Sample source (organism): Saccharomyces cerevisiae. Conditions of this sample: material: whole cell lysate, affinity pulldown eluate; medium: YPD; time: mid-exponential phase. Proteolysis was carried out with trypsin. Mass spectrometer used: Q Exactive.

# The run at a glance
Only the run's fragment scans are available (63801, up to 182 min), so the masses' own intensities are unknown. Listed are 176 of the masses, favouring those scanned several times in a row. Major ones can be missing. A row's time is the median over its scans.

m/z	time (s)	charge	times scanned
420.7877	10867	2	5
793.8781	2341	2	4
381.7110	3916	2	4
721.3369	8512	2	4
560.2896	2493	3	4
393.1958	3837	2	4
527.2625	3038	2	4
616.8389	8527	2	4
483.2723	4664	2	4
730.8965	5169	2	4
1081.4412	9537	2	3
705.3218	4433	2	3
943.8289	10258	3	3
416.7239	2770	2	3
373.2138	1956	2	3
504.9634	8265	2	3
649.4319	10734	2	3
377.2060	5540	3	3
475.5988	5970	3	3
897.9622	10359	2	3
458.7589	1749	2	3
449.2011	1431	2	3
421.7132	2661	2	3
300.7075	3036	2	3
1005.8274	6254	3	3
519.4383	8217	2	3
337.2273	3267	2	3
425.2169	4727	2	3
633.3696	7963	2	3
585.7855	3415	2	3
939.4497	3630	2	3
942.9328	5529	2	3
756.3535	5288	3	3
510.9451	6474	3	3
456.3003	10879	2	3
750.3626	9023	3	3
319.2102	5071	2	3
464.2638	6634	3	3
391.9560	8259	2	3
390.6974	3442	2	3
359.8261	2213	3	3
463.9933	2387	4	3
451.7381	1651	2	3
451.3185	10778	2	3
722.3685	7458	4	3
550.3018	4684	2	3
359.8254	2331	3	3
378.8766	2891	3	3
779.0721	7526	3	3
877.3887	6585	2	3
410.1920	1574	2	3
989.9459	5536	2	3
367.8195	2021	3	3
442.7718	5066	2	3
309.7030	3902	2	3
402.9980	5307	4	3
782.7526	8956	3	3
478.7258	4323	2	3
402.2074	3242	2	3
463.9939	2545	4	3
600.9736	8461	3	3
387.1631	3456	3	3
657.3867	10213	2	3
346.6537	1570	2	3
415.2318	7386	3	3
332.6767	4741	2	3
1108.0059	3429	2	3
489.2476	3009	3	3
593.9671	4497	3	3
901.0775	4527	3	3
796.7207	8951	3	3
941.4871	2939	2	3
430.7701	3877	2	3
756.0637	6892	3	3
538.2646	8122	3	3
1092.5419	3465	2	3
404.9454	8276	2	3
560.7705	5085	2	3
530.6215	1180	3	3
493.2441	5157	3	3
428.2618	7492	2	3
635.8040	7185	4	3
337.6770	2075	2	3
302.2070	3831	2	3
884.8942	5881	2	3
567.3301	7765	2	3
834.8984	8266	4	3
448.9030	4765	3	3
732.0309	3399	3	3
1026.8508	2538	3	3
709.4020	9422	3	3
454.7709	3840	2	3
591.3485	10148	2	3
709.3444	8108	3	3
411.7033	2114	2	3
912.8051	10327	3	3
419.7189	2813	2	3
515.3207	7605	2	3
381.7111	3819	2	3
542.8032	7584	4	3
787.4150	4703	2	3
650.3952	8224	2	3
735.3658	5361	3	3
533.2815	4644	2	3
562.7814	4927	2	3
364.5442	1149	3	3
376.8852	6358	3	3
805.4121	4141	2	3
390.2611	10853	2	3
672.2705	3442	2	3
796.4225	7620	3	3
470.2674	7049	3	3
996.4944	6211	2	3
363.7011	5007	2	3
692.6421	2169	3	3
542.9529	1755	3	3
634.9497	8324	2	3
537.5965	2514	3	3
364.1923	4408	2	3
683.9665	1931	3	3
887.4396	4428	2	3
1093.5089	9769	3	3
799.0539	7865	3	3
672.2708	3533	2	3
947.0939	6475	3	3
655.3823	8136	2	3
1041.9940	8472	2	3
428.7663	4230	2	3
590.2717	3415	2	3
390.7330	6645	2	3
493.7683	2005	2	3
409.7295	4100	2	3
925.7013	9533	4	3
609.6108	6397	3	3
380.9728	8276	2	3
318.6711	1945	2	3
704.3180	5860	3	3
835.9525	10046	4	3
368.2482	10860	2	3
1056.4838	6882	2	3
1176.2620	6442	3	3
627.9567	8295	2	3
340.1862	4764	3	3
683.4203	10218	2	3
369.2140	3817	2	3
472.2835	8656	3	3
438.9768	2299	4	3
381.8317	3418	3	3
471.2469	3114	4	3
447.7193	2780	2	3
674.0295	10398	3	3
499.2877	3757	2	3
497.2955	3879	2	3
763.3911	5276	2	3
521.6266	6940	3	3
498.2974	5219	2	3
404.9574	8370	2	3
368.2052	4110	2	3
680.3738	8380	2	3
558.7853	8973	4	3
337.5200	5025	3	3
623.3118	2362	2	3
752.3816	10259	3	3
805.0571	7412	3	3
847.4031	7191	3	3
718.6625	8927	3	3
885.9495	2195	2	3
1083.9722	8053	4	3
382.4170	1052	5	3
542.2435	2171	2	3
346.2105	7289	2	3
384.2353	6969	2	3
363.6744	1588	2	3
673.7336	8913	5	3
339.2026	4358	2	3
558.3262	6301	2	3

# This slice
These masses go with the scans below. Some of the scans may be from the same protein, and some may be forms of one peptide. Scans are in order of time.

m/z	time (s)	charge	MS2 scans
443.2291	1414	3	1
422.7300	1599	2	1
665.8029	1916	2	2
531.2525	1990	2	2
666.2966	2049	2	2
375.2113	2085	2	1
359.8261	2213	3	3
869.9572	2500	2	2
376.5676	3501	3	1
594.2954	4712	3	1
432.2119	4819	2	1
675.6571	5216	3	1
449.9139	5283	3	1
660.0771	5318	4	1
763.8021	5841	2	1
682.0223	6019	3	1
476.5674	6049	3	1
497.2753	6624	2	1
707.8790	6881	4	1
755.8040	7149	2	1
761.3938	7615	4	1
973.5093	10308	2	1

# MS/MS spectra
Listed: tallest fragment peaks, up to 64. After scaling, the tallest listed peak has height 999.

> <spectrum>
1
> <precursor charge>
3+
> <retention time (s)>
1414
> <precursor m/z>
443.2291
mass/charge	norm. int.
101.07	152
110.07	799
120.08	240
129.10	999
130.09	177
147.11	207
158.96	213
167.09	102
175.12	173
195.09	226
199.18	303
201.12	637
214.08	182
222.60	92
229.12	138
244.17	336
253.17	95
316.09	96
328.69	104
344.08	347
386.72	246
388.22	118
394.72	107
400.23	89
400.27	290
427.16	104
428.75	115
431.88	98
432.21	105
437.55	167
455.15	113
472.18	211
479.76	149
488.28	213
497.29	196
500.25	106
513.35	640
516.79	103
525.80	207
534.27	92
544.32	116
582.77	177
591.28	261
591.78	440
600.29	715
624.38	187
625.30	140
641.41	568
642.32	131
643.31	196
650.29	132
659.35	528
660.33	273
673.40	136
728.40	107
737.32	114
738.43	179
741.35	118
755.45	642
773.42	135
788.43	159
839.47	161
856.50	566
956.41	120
ID: KC(+45.99)GHTNQLRPK 0.99
Protein: Ubiquitin-ribosomal protein eL40A fusion protein (RPL40A, P0CH08)
Peak annotations:
101.07 → immonium Q
110.07 → immonium H
129.10 → y1-H2O
130.09 → y1-NH3
147.11 → y1
167.09 → int. GH-CO
195.09 → int. GH
244.17 → y2
344.08 → int. C(+45.99)GH
400.27 → y3
437.55 → prec-NH3^3
455.15 → b4-NH3
472.18 → b4
488.28 → y8-H2O^2
513.35 → y4
516.79 → y9-H2O^2
525.80 → y9^2
582.77 → b10-NH3^2
591.28 → b10^2
591.78 → y10-NH3^2
600.29 → y10^2
624.38 → y5-NH3
641.41 → y5
738.43 → y6-NH3
755.45 → y6
839.47 → y7-NH3
856.50 → y7

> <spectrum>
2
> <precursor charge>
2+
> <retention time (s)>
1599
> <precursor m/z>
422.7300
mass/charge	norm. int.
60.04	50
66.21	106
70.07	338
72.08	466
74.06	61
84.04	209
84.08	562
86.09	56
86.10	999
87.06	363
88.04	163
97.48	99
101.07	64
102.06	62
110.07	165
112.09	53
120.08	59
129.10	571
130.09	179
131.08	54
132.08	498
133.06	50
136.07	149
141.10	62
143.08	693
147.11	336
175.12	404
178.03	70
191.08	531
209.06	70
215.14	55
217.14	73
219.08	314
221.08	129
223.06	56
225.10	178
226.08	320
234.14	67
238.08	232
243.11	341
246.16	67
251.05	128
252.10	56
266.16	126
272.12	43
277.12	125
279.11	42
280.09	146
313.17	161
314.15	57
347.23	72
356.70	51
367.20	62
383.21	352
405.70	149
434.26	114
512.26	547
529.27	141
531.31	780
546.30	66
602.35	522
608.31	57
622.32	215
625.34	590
ID: NQAPSSLK 0.99
Protein: ATP-dependent rRNA helicase SPB4 (SPB4, P25808)
Peak annotations:
60.04 → immonium S
70.07 → immonium P
84.04 → immonium Q-NH3
84.08 → immonium K-NH3
86.10 → immonium L/I
87.06 → a1
101.07 → immonium Q
129.10 → y1-H2O
130.09 → y1-NH3
147.11 → y1
225.10 → b2-H2O
226.08 → b2-NH3
243.11 → b2
266.16 → y5^2
272.12 → int. PSS
314.15 → b3
347.23 → y3
356.70 → y7-H2O^2
434.26 → y4
531.31 → y5
602.35 → y6

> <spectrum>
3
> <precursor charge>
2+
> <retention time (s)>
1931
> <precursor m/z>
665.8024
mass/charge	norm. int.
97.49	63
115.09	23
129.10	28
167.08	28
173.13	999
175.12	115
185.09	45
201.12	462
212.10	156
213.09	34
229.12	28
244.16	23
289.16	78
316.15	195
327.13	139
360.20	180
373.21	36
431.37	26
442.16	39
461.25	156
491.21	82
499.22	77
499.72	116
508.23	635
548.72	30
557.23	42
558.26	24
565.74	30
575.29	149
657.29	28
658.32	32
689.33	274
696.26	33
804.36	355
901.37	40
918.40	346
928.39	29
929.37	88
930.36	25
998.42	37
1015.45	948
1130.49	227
ID: SLDPNDNNTANR 0.99
Protein: Ubiquitin-conjugating enzyme E2 1 (UBC1, P21734)
Peak annotations:
173.13 → a2
175.12 → y1
185.09 → int. DP-CO
201.12 → b2
212.10 → int. PN
213.09 → int. DP
229.12 → int. LD
289.16 → y2
316.15 → b3
327.13 → int. DPN
360.20 → y3
442.16 → int. DPND
461.25 → y4
499.22 → y9-H2O^2
499.72 → y9-NH3^2
508.23 → y9^2
557.23 → y10-NH3^2
558.26 → y5-NH3
565.74 → y10^2
575.29 → y5
657.29 → prec-NH3^2
689.33 → y6
804.36 → y7
901.37 → y8-NH3
918.40 → y8
998.42 → y9-NH3
1015.45 → y9
1130.49 → y10

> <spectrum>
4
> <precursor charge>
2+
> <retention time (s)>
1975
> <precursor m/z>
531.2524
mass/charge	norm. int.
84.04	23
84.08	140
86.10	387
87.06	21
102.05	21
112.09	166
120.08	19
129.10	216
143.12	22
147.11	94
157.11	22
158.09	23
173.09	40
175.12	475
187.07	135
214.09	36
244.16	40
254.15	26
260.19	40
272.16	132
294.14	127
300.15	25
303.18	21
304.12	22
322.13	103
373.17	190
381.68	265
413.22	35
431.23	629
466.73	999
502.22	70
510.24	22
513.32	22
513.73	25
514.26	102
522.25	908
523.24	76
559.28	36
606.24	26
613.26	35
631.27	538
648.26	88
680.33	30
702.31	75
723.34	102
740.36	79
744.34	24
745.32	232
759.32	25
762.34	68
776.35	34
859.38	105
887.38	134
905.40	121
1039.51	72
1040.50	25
ID: EGIPPDQQR, carrying a sodium ion in place of a proton (+21.982 Da) at an undetermined site 0.90
Protein: Ubiquitin-ribosomal protein eL40A fusion protein (RPL40A, P0CH08) (or a close relative)
Peak annotations:
84.04 → immonium E-H2O
86.10 → immonium L/I
102.05 → a1
112.09 → immonium R-NH3
157.11 → y1-H2O
158.09 → y1-NH3
175.12 → y1
187.07 → b2
272.16 → a3
300.15 → b3
303.18 → y2
373.17 → y6-NH3^2
381.68 → y6^2
413.22 → y3-H2O
431.23 → y3
466.73 → y8^2
522.25 → prec-H2O^2
613.26 → b6-H2O
631.27 → b6
648.26 → y5-NH3
744.34 → y6-H2O
745.32 → y6-NH3
759.32 → b7
762.34 → y6
859.38 → a8
887.38 → b8

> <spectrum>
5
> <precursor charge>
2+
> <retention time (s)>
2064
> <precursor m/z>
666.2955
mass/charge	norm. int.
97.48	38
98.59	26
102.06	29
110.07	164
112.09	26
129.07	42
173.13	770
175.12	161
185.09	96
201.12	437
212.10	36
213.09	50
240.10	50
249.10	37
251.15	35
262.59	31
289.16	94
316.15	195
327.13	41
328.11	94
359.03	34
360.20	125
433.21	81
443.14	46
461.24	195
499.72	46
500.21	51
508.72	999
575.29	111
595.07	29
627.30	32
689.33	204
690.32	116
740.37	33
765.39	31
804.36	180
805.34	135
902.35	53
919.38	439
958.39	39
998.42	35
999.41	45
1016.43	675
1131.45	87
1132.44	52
Compared with scan 3, the neutral mass is about 0.99 Da heavier. Shared peaks include scan 3's b3, y1, y2, y3, y4, y5, y6 and y7. Shifted by that mass, divided by the ion's charge: that scan's y8 to 919.38, y9 to 1016.43, y9^2 to 508.72.
ID: SLDPN(+0.98)DNNTANR 0.55; or SLDPNDN(+0.98)NTANR 0.40
Too few site-determining ions to place the modification firmly.
Protein: Ubiquitin-conjugating enzyme E2 1 (UBC1, P21734)
Peak annotations under the best match:
112.09 → immonium R-NH3
173.13 → a2
175.12 → y1
185.09 → int. DP-CO
201.12 → b2
213.09 → int. DP
289.16 → y2
316.15 → b3
328.11 → int. DPN(+0.98)
360.20 → y3
443.14 → int. DPN(+0.98)D
461.24 → y4
499.72 → y9-H2O^2
500.21 → y9-NH3^2
508.72 → y9^2
575.29 → y5
689.33 → y6
804.36 → y7
902.35 → y8-NH3
919.38 → y8
998.42 → y9-H2O
999.41 → y9-NH3
1016.43 → y9

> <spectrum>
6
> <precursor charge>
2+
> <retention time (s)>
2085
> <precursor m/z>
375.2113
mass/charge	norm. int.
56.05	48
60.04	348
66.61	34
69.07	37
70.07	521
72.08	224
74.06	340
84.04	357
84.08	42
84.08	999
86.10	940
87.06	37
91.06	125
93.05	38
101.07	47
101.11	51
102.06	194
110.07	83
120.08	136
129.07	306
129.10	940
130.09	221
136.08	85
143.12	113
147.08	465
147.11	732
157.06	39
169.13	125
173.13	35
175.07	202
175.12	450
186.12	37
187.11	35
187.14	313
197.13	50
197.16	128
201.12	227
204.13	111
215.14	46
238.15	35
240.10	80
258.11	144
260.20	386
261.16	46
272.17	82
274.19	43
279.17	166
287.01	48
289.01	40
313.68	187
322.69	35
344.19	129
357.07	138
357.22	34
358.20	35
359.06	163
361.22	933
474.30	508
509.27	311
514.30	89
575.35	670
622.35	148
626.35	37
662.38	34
ID: SSTISVR 0.99
Protein: Myosin-5 (MYO5, Q04439)
Peak annotations:
60.04 → a1
72.08 → immonium V
74.06 → immonium T
86.10 → immonium L/I
147.08 → a2
157.06 → b2-H2O
175.07 → b2
175.12 → y1
258.11 → b3-H2O
274.19 → y2
279.17 → y5-H2O^2
322.69 → y6-H2O^2
344.19 → y3-NH3
361.22 → y3
474.30 → y4
575.35 → y5
662.38 → y6

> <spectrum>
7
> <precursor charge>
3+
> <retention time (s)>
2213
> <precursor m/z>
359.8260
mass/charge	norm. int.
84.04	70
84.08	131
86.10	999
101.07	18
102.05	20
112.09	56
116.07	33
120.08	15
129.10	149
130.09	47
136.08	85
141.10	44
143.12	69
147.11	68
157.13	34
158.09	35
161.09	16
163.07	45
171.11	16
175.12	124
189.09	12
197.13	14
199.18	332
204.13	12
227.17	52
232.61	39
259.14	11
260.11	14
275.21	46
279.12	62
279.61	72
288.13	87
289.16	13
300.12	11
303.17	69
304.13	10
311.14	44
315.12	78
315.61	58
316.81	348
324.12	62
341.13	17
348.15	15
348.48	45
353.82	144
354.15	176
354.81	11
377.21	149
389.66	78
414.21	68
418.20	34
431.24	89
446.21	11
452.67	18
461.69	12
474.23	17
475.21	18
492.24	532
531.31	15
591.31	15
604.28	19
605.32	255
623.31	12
Compared with scan 4, this peptide measures about 15.97 Da heavier. Shared peaks include that scan's y1, y2 and y3. Shifted by that mass, divided by the ion's charge: scan 4's y6^2 to 389.66.
ID: EGIPPDQQR with a calcium ion in place of two protons (+37.947 Da); the site is not settled 0.75
Protein: Ubiquitin-ribosomal protein eL40A fusion protein (RPL40A, P0CH08) (or a close relative), if the peptide is right
Peak annotations:
84.04 → immonium E-H2O
86.10 → immonium L/I
101.07 → immonium Q
102.05 → a1
112.09 → immonium R-NH3
158.09 → y1-NH3
175.12 → y1
260.11 → y6^3
303.17 → y2
316.81 → y8^3
341.13 → y5^2
353.82 → prec-H2O^3
354.15 → prec-NH3^3
389.66 → y6^2
414.21 → y3-NH3
431.24 → y3
446.21 → y7^2

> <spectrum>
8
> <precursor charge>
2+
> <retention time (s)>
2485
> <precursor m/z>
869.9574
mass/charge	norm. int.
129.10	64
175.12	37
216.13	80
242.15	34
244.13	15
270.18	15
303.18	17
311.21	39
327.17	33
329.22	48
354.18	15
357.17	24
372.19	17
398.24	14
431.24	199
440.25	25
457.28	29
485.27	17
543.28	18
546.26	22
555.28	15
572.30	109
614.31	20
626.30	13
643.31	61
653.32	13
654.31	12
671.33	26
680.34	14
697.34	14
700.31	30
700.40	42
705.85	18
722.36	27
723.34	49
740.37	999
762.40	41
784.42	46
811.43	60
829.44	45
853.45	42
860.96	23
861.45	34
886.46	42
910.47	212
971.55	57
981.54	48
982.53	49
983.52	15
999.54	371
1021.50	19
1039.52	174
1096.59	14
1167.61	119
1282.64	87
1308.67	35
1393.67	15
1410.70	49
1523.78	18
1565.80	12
Against scan 4, this peptide measures about 677.41 Da heavier. The peaks in common include scan 4's y1, y2 and y3. Shifted by that mass: that scan's b6 to 1308.67 (b12 here).
ID: SKIQDKEGIPPDQQR 0.99
Protein: Ubiquitin-ribosomal protein eL40A fusion protein (RPL40A, P0CH08) (or a close relative)
Peak annotations:
175.12 → y1
216.13 → b2
242.15 → int. IQ
244.13 → int. DK
303.18 → y2
311.21 → b3-H2O
329.22 → b3
357.17 → int. IQD
372.19 → int. QDK
431.24 → y3
440.25 → b4-NH3
457.28 → b4
485.27 → int. KIQD
546.26 → y4
555.28 → b5-NH3
572.30 → b5
643.31 → y5
697.34 → y12-NH3^2
700.40 → b6
705.85 → y12^2
722.36 → y6-H2O
723.34 → y6-NH3
740.37 → y6
762.40 → y13^2
811.43 → b7-H2O
829.44 → b7
853.45 → y7
861.45 → prec-NH3^2
886.46 → b8
910.47 → y8
971.55 → a9
981.54 → b9-H2O
999.54 → b9
1021.50 → y9-H2O
1039.52 → y9
1096.59 → b10
1167.61 → y10
1282.64 → y11
1308.67 → b12
1393.67 → y12-NH3
1410.70 → y12
1523.78 → y13

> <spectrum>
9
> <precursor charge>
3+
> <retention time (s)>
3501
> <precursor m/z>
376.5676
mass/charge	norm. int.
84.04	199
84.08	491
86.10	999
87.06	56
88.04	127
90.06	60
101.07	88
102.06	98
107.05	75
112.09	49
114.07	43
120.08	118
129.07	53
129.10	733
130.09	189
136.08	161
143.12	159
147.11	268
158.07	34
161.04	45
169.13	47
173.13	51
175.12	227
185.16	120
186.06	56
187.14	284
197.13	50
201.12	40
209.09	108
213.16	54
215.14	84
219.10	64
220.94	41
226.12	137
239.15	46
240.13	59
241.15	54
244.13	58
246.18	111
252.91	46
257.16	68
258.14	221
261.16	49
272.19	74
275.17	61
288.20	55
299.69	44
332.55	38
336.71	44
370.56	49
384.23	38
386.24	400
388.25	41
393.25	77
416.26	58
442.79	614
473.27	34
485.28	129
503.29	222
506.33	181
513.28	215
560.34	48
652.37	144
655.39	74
ID: DKIVEVLRR 0.99
Protein: Ubiquitin-conjugating enzyme E2 1 (UBC1, P21734)
Peak annotations:
84.04 → immonium E-H2O
84.08 → immonium K-NH3
86.10 → immonium L/I
88.04 → a1
102.06 → immonium E
112.09 → immonium R-NH3
175.12 → y1
226.12 → b2-H2O
244.13 → b2
272.19 → y4^2
336.71 → y5^2
370.56 → prec-H2O^3
386.24 → y6^2
442.79 → y7^2
655.39 → y5-NH3

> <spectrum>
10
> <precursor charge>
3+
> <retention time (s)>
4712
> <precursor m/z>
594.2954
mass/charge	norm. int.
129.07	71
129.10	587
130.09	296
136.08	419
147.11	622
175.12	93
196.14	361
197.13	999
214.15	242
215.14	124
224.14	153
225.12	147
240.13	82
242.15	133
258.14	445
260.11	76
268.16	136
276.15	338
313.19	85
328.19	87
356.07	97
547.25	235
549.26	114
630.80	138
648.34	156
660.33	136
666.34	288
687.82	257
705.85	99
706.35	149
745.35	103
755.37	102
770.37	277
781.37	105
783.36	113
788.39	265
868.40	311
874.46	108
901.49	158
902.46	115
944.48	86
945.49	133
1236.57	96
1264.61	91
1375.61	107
ID: QLEDGRTLSDYNIQ(+0.98)K 0.85; or QLEDGRTLSDYN(+0.98)IQK 0.10
Too few site-determining ions to place the modification firmly.
Protein: Ubiquitin-ribosomal protein eL40A fusion protein (RPL40A, P0CH08) (or a close relative)
Peak annotations under the best match:
129.10 → y1-H2O
130.09 → y1-NH3
136.08 → immonium Y
147.11 → y1
197.13 → int. TL-H2O
214.15 → a2
215.14 → int. TL
224.14 → b2-H2O
225.12 → b2-NH3
242.15 → b2
258.14 → y2-H2O
276.15 → y2
549.26 → b10-H2O^2
630.80 → b11-H2O^2
648.34 → y11^2
666.34 → y5
687.82 → b12-H2O^2
705.85 → y12^2
706.35 → y12^2 iso1
770.37 → y13^2
781.37 → y6
783.36 → b7-NH3
868.40 → y7
1375.61 → b12-NH3

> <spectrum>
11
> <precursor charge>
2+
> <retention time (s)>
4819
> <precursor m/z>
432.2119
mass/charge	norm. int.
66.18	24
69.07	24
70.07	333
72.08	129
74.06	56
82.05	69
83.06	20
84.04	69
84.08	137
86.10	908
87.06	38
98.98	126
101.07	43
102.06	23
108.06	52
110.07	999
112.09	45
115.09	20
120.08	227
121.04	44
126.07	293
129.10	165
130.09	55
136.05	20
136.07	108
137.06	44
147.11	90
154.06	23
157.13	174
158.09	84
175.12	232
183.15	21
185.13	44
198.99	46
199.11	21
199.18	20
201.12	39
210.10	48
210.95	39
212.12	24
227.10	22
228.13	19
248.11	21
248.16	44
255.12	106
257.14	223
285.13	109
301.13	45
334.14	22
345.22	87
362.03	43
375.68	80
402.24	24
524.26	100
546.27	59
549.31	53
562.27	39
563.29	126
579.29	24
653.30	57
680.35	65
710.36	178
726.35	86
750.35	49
ID: none found

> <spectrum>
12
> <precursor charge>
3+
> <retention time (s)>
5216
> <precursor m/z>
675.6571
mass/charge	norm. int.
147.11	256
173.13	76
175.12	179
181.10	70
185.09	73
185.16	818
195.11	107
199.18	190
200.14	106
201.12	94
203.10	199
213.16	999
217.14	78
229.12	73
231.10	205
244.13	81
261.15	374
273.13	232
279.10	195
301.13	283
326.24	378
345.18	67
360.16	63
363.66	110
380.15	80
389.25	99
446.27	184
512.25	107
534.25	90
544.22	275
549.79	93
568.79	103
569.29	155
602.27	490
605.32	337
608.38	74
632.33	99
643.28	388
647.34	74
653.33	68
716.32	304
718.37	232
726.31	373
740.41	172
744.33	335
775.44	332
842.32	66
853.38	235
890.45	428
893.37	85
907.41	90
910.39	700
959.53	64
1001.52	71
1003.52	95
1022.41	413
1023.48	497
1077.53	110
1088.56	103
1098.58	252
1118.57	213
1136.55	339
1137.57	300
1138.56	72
ID: HYAGDVTYDIDGITDKNK 0.99
Protein: Myosin-5 (MYO5, Q04439)
Peak annotations:
147.11 → y1
244.13 → y2-NH3
261.15 → y2
273.13 → a2
301.13 → b2
345.18 → int. TDK
363.66 → b7-H2O^2
380.15 → int. TYD
389.25 → y3
544.22 → b5
605.32 → y5
643.28 → b6
726.31 → b7-H2O
744.33 → b7
775.44 → y7
890.45 → y8
1022.41 → b9
1118.57 → y10

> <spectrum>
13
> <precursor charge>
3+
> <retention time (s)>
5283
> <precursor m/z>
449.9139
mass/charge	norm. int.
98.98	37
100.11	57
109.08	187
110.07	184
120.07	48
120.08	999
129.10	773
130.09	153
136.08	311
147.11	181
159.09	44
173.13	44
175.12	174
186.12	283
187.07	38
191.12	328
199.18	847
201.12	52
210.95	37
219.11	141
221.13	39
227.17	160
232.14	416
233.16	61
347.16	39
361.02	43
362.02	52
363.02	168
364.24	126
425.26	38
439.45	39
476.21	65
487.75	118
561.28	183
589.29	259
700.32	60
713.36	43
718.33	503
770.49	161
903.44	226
ID: LIFAGKQ(+0.98)LEDGR 0.99
Protein: Ubiquitin-ribosomal protein eL40A fusion protein (RPL40A, P0CH08) (or a close relative)
Peak annotations:
120.08 → immonium F
175.12 → y1
186.12 → int. GK
191.12 → int. FA-CO
199.18 → a2
219.11 → int. FA
227.17 → b2
232.14 → y2
347.16 → y3
476.21 → y4
487.75 → y9^2
561.28 → y10^2
589.29 → y5
700.32 → y6-H2O
718.33 → y6
903.44 → y8

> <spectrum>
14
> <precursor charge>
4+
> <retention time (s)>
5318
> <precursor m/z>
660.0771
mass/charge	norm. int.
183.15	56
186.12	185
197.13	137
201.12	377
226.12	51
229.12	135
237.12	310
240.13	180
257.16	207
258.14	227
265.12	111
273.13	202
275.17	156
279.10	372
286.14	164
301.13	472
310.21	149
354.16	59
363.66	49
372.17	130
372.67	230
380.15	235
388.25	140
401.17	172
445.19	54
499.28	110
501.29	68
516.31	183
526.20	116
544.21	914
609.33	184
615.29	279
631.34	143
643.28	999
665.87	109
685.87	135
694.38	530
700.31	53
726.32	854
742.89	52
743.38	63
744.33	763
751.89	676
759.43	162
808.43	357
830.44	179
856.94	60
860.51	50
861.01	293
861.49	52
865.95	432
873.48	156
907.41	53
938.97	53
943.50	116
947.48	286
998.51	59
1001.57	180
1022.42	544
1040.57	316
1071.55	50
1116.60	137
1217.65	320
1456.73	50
Relative to scan 12, the neutral mass is about 612.33 Da heavier. Recurring here: scan 12's b2, b5, b6, b7 and b9. Shifted by that mass: that scan's y1 to 759.43 (y6 here), y2 to 873.48 (y7 here), y3 to 1001.57 (y8 here), y5 to 1217.65 (y10 here).
ID: HYAGDVTYDIDGITDKNKDQLQK 0.99
Protein: Myosin-5 (MYO5, Q04439)
Peak annotations:
201.12 → int. VT
229.12 → int. DI
237.12 → int. TY-CO
257.16 → y2-H2O
258.14 → y2-NH3
265.12 → int. TY
273.13 → a2
275.17 → y2
279.10 → int. YD
286.14 → int. IDG
301.13 → b2
354.16 → b3-H2O
363.66 → b7-H2O^2
372.17 → b3
372.67 → b7^2
380.15 → int. TYD
388.25 → y3
401.17 → int. DIDG
445.19 → b8-H2O^2
499.28 → y4-NH3
501.29 → y8^2
516.31 → y4
526.20 → b5-H2O
544.21 → b5
609.33 → y10^2
615.29 → a6
631.34 → y5
643.28 → b6
665.87 → y11^2
685.87 → y12-NH3^2
694.38 → y12^2
726.32 → b7-H2O
742.89 → y13-H2O^2
743.38 → y13-NH3^2
744.33 → b7
751.89 → y13^2
759.43 → y6
808.43 → y14^2
856.94 → y15-H2O^2
865.95 → y15^2
873.48 → y7
907.41 → b8
938.97 → y16-NH3^2
947.48 → y16^2
1001.57 → y8
1022.42 → b9
1116.60 → y9
1217.65 → y10

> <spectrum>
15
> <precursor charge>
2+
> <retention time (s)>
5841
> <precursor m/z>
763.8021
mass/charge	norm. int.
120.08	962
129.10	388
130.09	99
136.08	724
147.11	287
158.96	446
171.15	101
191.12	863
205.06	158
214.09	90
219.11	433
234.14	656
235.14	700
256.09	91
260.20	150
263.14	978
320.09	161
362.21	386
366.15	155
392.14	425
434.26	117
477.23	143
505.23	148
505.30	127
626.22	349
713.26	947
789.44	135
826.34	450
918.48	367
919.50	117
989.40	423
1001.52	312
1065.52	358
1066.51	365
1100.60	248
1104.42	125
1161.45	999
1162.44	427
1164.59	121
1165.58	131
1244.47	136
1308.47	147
ID: AFM(+15.99)GDYLSC(+45.99)NESK 0.99
Protein: Myosin-5 (MYO5, Q04439) (or a close relative)
Peak annotations:
120.08 → immonium F
129.10 → y1-H2O
130.09 → y1-NH3
136.08 → immonium Y
147.11 → y1
191.12 → a2
205.06 → int. M(+15.99)G
219.11 → b2
234.14 → y2
320.09 → int. M(+15.99)GD
366.15 → b3
477.23 → y4
626.22 → y5
713.26 → y6
826.34 → y7
989.40 → y8
1104.42 → y9
1161.45 → y10
1308.47 → y11

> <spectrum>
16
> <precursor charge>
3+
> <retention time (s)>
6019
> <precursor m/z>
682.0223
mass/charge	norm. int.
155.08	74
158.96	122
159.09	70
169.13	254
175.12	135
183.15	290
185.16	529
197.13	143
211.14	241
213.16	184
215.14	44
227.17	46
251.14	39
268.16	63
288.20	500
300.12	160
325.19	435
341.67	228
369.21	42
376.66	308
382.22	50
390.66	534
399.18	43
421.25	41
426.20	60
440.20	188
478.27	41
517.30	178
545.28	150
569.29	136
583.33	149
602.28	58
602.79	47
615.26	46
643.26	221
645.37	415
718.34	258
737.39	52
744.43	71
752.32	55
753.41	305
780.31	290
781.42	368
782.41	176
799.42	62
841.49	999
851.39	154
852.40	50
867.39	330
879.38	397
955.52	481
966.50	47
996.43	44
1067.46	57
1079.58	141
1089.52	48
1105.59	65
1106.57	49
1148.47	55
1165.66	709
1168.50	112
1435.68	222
ID: RGS(+79.97)VYHVPLNPVQATAVR 0.95
Protein: a variant or close relative of Myosin-5 (MYO5, Q04439)
Peak annotations:
169.13 → int. VP-CO
175.12 → y1
183.15 → int. PL-CO
197.13 → int. VP
211.14 → int. PL
325.19 → int. PLN
341.67 → b6-H3PO4^2
382.22 → b4-H3PO4
390.66 → b6^2
421.25 → y8^2
440.20 → b7^2
478.27 → y9^2
517.30 → y5
583.33 → y11^2
602.28 → b10^2
615.26 → a5
643.26 → b5
645.37 → y6
744.43 → y7
752.32 → a6
780.31 → b6
781.42 → b7-H3PO4
841.49 → y8
851.39 → a7
879.38 → b7
955.52 → y9
1089.52 → b9
1105.59 → b10-H3PO4
1165.66 → y11

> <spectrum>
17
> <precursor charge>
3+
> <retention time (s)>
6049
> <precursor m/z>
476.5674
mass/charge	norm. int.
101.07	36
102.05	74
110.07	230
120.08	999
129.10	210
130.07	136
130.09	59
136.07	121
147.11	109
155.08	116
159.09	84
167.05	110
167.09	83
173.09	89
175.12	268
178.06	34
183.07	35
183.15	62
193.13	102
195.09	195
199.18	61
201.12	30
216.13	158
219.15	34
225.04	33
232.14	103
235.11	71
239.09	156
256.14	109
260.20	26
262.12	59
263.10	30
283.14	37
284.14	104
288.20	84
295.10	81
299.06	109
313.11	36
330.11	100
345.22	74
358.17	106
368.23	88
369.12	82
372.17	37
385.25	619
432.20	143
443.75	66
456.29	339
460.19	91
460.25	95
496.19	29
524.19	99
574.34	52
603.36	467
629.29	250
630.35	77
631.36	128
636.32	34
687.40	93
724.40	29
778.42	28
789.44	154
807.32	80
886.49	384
ID: EAM(+15.99)GHPWFAPIR 0.99
Protein: Casein kinase II subunit alpha (CKA1, P15790)
Peak annotations:
102.05 → a1
110.07 → immonium H
120.08 → immonium F
159.09 → immonium W
167.09 → int. GH-CO
173.09 → a2
175.12 → y1
183.07 → b2-H2O
193.13 → y3^2
195.09 → int. GH
256.14 → int. PW-CO
284.14 → int. PW
288.20 → y2
330.11 → b3-H2O
368.23 → y3-NH3
385.25 → y3
443.75 → y7^2
456.29 → y4
524.19 → b5-H2O
603.36 → y5
789.44 → y6
807.32 → b7-H2O
886.49 → y7

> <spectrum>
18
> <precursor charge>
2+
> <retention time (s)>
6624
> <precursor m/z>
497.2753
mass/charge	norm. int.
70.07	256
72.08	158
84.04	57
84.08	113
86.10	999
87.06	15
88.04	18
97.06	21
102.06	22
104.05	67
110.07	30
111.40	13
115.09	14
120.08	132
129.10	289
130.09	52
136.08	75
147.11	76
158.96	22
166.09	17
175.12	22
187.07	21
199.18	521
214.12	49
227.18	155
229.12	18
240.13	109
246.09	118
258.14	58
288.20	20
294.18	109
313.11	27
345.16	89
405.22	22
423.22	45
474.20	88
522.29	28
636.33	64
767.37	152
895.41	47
ID: LIMNVEKF 0.99
Protein: Putative uncharacterized protein YBL068W-A (YBL068W-A, P0C5L1) (or a close relative)
Peak annotations:
72.08 → immonium V
84.04 → immonium E-H2O
84.08 → immonium K-NH3
86.10 → immonium L/I
87.06 → immonium N
102.06 → immonium E
104.05 → immonium M
120.08 → immonium F
166.09 → y1
199.18 → a2
214.12 → int. NV
227.18 → b2
229.12 → int. VE
240.13 → int. EK-H2O
246.09 → int. MN
258.14 → int. EK
294.18 → y2
345.16 → int. MNV
405.22 → y3-H2O
423.22 → y3
474.20 → int. MNVE
522.29 → y4
636.33 → y5
767.37 → y6

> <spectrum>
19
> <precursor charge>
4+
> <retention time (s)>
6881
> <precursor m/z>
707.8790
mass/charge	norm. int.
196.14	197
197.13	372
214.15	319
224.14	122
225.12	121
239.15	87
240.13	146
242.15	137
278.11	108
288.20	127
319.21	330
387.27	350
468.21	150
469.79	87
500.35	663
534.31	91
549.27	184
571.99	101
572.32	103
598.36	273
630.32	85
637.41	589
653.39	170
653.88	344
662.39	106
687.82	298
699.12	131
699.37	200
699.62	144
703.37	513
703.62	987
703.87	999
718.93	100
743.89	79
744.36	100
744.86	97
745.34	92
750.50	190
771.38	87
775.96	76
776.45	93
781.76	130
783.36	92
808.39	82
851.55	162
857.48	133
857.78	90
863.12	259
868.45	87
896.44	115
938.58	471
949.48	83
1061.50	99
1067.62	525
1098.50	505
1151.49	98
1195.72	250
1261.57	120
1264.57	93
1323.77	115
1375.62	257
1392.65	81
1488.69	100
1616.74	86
ID: QLEDGRTLSDYNIQKESTLHLVLR 0.99
Protein: Ubiquitin-ribosomal protein eL40A fusion protein (RPL40A, P0CH08) (or a close relative)
Peak annotations:
214.15 → a2
224.14 → b2-H2O
225.12 → b2-NH3
242.15 → b2
278.11 → int. YN
288.20 → y2
319.21 → y5^2
387.27 → y3
468.21 → b4-H2O
469.79 → y8^2
500.35 → y4
534.31 → y9^2
549.27 → b10-H2O^2
571.99 → y14^3
598.36 → y10^2
637.41 → y5
653.39 → y11-H2O^2
653.88 → y11-NH3^2
662.39 → y11^2
687.82 → b12-H2O^2
703.37 → prec-H2O^4
703.62 → prec-NH3^4
703.87 → prec-NH3^4 iso1
718.93 → y12^2
744.36 → b13-H2O^2
744.86 → b13-NH3^2
750.50 → y6
775.96 → y13^2
776.45 → y13^2 iso1
781.76 → y20^3
783.36 → b7-NH3
808.39 → b14-H2O^2
851.55 → y7
857.48 → y14^2
863.12 → y22^3
896.44 → b8-NH3
938.58 → y8
1067.62 → y9
1098.50 → b10-NH3
1195.72 → y10
1261.57 → b11-NH3
1323.77 → y11
1375.62 → b12-NH3
1392.65 → b12
1488.69 → b13-NH3
1616.74 → b14-NH3

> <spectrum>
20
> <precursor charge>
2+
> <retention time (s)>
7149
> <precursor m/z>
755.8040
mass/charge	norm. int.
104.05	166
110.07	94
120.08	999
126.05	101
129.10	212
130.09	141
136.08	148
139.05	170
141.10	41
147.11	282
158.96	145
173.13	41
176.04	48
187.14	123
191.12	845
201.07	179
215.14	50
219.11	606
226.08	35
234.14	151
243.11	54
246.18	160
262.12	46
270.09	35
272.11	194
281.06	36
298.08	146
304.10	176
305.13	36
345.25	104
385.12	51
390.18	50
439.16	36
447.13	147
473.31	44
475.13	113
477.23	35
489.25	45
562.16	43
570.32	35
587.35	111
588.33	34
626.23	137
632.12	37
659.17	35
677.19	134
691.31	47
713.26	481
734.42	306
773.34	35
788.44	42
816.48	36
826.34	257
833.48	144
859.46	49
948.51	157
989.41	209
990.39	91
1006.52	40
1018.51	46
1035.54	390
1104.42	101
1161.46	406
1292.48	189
Relative to scan 15, this peptide measures about 16.00 Da lighter. Shared peaks include that scan's y1, y2, y4, y5, y6, y7, y8 and y10. Moved by the same mass: scan 15's y11 to 1292.48.
ID: AFMGDYLSC(+45.99)NESK 0.99
Protein: Myosin-5 (MYO5, Q04439) (or a close relative)
Peak annotations:
104.05 → immonium M
120.08 → immonium F
129.10 → y1-H2O
130.09 → y1-NH3
136.08 → immonium Y
147.11 → y1
191.12 → a2
219.11 → b2
234.14 → y2
304.10 → int. MGD
477.23 → y4
626.23 → y5
713.26 → y6
826.34 → y7
989.41 → y8
1161.46 → y10
1292.48 → y11

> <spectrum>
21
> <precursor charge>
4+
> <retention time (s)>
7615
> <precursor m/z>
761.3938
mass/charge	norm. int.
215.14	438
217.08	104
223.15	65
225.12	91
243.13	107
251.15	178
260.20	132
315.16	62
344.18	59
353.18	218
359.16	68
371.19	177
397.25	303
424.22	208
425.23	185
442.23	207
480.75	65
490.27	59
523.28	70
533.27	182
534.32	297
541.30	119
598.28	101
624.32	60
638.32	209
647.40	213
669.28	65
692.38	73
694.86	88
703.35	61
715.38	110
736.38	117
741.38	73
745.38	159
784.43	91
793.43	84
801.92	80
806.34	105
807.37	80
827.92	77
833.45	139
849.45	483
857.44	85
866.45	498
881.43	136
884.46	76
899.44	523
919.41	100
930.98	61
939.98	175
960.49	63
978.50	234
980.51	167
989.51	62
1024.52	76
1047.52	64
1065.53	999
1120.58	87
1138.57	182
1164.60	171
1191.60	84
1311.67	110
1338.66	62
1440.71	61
ID: EIQAVKDDPAAHITLEFVSESDIHHLK 0.99
Protein: Ubiquitin-conjugating enzyme E2 1 (UBC1, P21734)
Peak annotations:
215.14 → a2
217.08 → int. SE
223.15 → int. HI-CO
225.12 → b2-H2O
243.13 → b2
251.15 → int. HI
260.20 → y2
344.18 → int. TLE
353.18 → b3-H2O
359.16 → int. KDD
371.19 → b3
397.25 → y3
424.22 → b4-H2O
425.23 → y7^2
442.23 → b4
480.75 → y8-H2O^2
523.28 → b5-H2O
533.27 → y9^2
534.32 → y4
541.30 → b5
638.32 → b12^2
647.40 → y5
694.86 → b13^2
715.38 → y19^3
736.38 → b14-H2O^2
745.38 → b14^2
784.43 → b7
801.92 → b15^2
827.92 → y14^2
849.45 → y7
857.44 → b16-H2O^2
866.45 → b16^2
881.43 → b8-H2O
884.46 → y15^2
899.44 → b8
930.98 → b17-H2O^2
939.98 → b17^2
960.49 → y8-H2O
978.50 → y8
980.51 → b18-H2O^2
989.51 → b18^2
1024.52 → b19-NH3^2
1047.52 → y9-H2O
1065.53 → y9
1138.57 → b11
1164.60 → y10
1311.67 → y11
1440.71 → y12

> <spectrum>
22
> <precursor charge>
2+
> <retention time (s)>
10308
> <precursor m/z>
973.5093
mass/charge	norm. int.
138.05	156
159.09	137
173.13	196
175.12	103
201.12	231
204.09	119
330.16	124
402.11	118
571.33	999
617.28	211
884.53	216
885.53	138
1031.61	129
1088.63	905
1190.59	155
ID: SLEWDNLGFSLLPWIR 0.90
Protein: ATP-dependent rRNA helicase SPB4 (SPB4, P25808)
Peak annotations:
159.09 → immonium W
173.13 → a2
175.12 → y1
201.12 → b2
330.16 → b3
571.33 → y4
884.53 → y7
1031.61 → y8
1088.63 → y9

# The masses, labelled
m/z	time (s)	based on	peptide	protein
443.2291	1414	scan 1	KC(+45.99)GHTNQLRPK	RPL40A
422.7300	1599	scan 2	NQAPSSLK	SPB4
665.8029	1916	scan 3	SLDPNDNNTANR	UBC1
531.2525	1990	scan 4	EGIPPDQQR with a sodium ion in place of a proton (+21.982 Da); the site is not settled	RPL40A (or a close relative)
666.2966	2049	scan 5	SLDPN(+0.98)DNNTANR (site uncertain)	UBC1
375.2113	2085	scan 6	SSTISVR	MYO5
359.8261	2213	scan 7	EGIPPDQQR plus a calcium ion in place of two protons (+37.947 Da), site not determined (uncertain)	RPL40A (or a close relative), if the peptide is right
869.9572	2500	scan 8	SKIQDKEGIPPDQQR	RPL40A (or a close relative)
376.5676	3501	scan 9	DKIVEVLRR	UBC1
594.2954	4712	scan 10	QLEDGRTLSDYNIQ(+0.98)K (site uncertain)	RPL40A (or a close relative)
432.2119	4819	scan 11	not assigned	-
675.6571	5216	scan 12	HYAGDVTYDIDGITDKNK	MYO5
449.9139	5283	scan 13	LIFAGKQ(+0.98)LEDGR	RPL40A (or a close relative)
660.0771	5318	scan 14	HYAGDVTYDIDGITDKNKDQLQK	MYO5
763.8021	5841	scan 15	AFM(+15.99)GDYLSC(+45.99)NESK	MYO5 (or a close relative)
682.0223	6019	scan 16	RGS(+79.97)VYHVPLNPVQATAVR	a variant or close relative of MYO5
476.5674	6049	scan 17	EAM(+15.99)GHPWFAPIR	CKA1
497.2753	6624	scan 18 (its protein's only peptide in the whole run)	LIMNVEKF	YBL068W-A (or a close relative) (rests on one peptide)
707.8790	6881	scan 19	QLEDGRTLSDYNIQKESTLHLVLR	RPL40A (or a close relative)
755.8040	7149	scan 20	AFMGDYLSC(+45.99)NESK	MYO5 (or a close relative)
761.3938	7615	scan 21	EIQAVKDDPAAHITLEFVSESDIHHLK	UBC1
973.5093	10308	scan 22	SLEWDNLGFSLLPWIR	SPB4

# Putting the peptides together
- Scans 1, 4, 8, 10, 13 and 19: 6 peptides of Ubiquitin-ribosomal protein eL40A fusion protein (RPL40A, P0CH08). These scans cover residues 28-72 and 114-124 of its 128 residues. 5 of the peptides could also come from a close relative. Scan 7 may belong here too.
- Scans 2 and 22: 2 peptides of ATP-dependent rRNA helicase SPB4 (SPB4, P25808). These scans cover residues 4-19 and 230-237 of its 606 residues.
- Scans 3, 5, 9 and 21: 3 peptides of Ubiquitin-conjugating enzyme E2 1 (UBC1, P21734). These scans cover residues 10-36, 184-192 and 197-208 of its 215 residues.
- Scans 6, 12, 14, 15, 16 and 20: 5 peptides of Myosin-5 (MYO5, Q04439) or of its close relatives.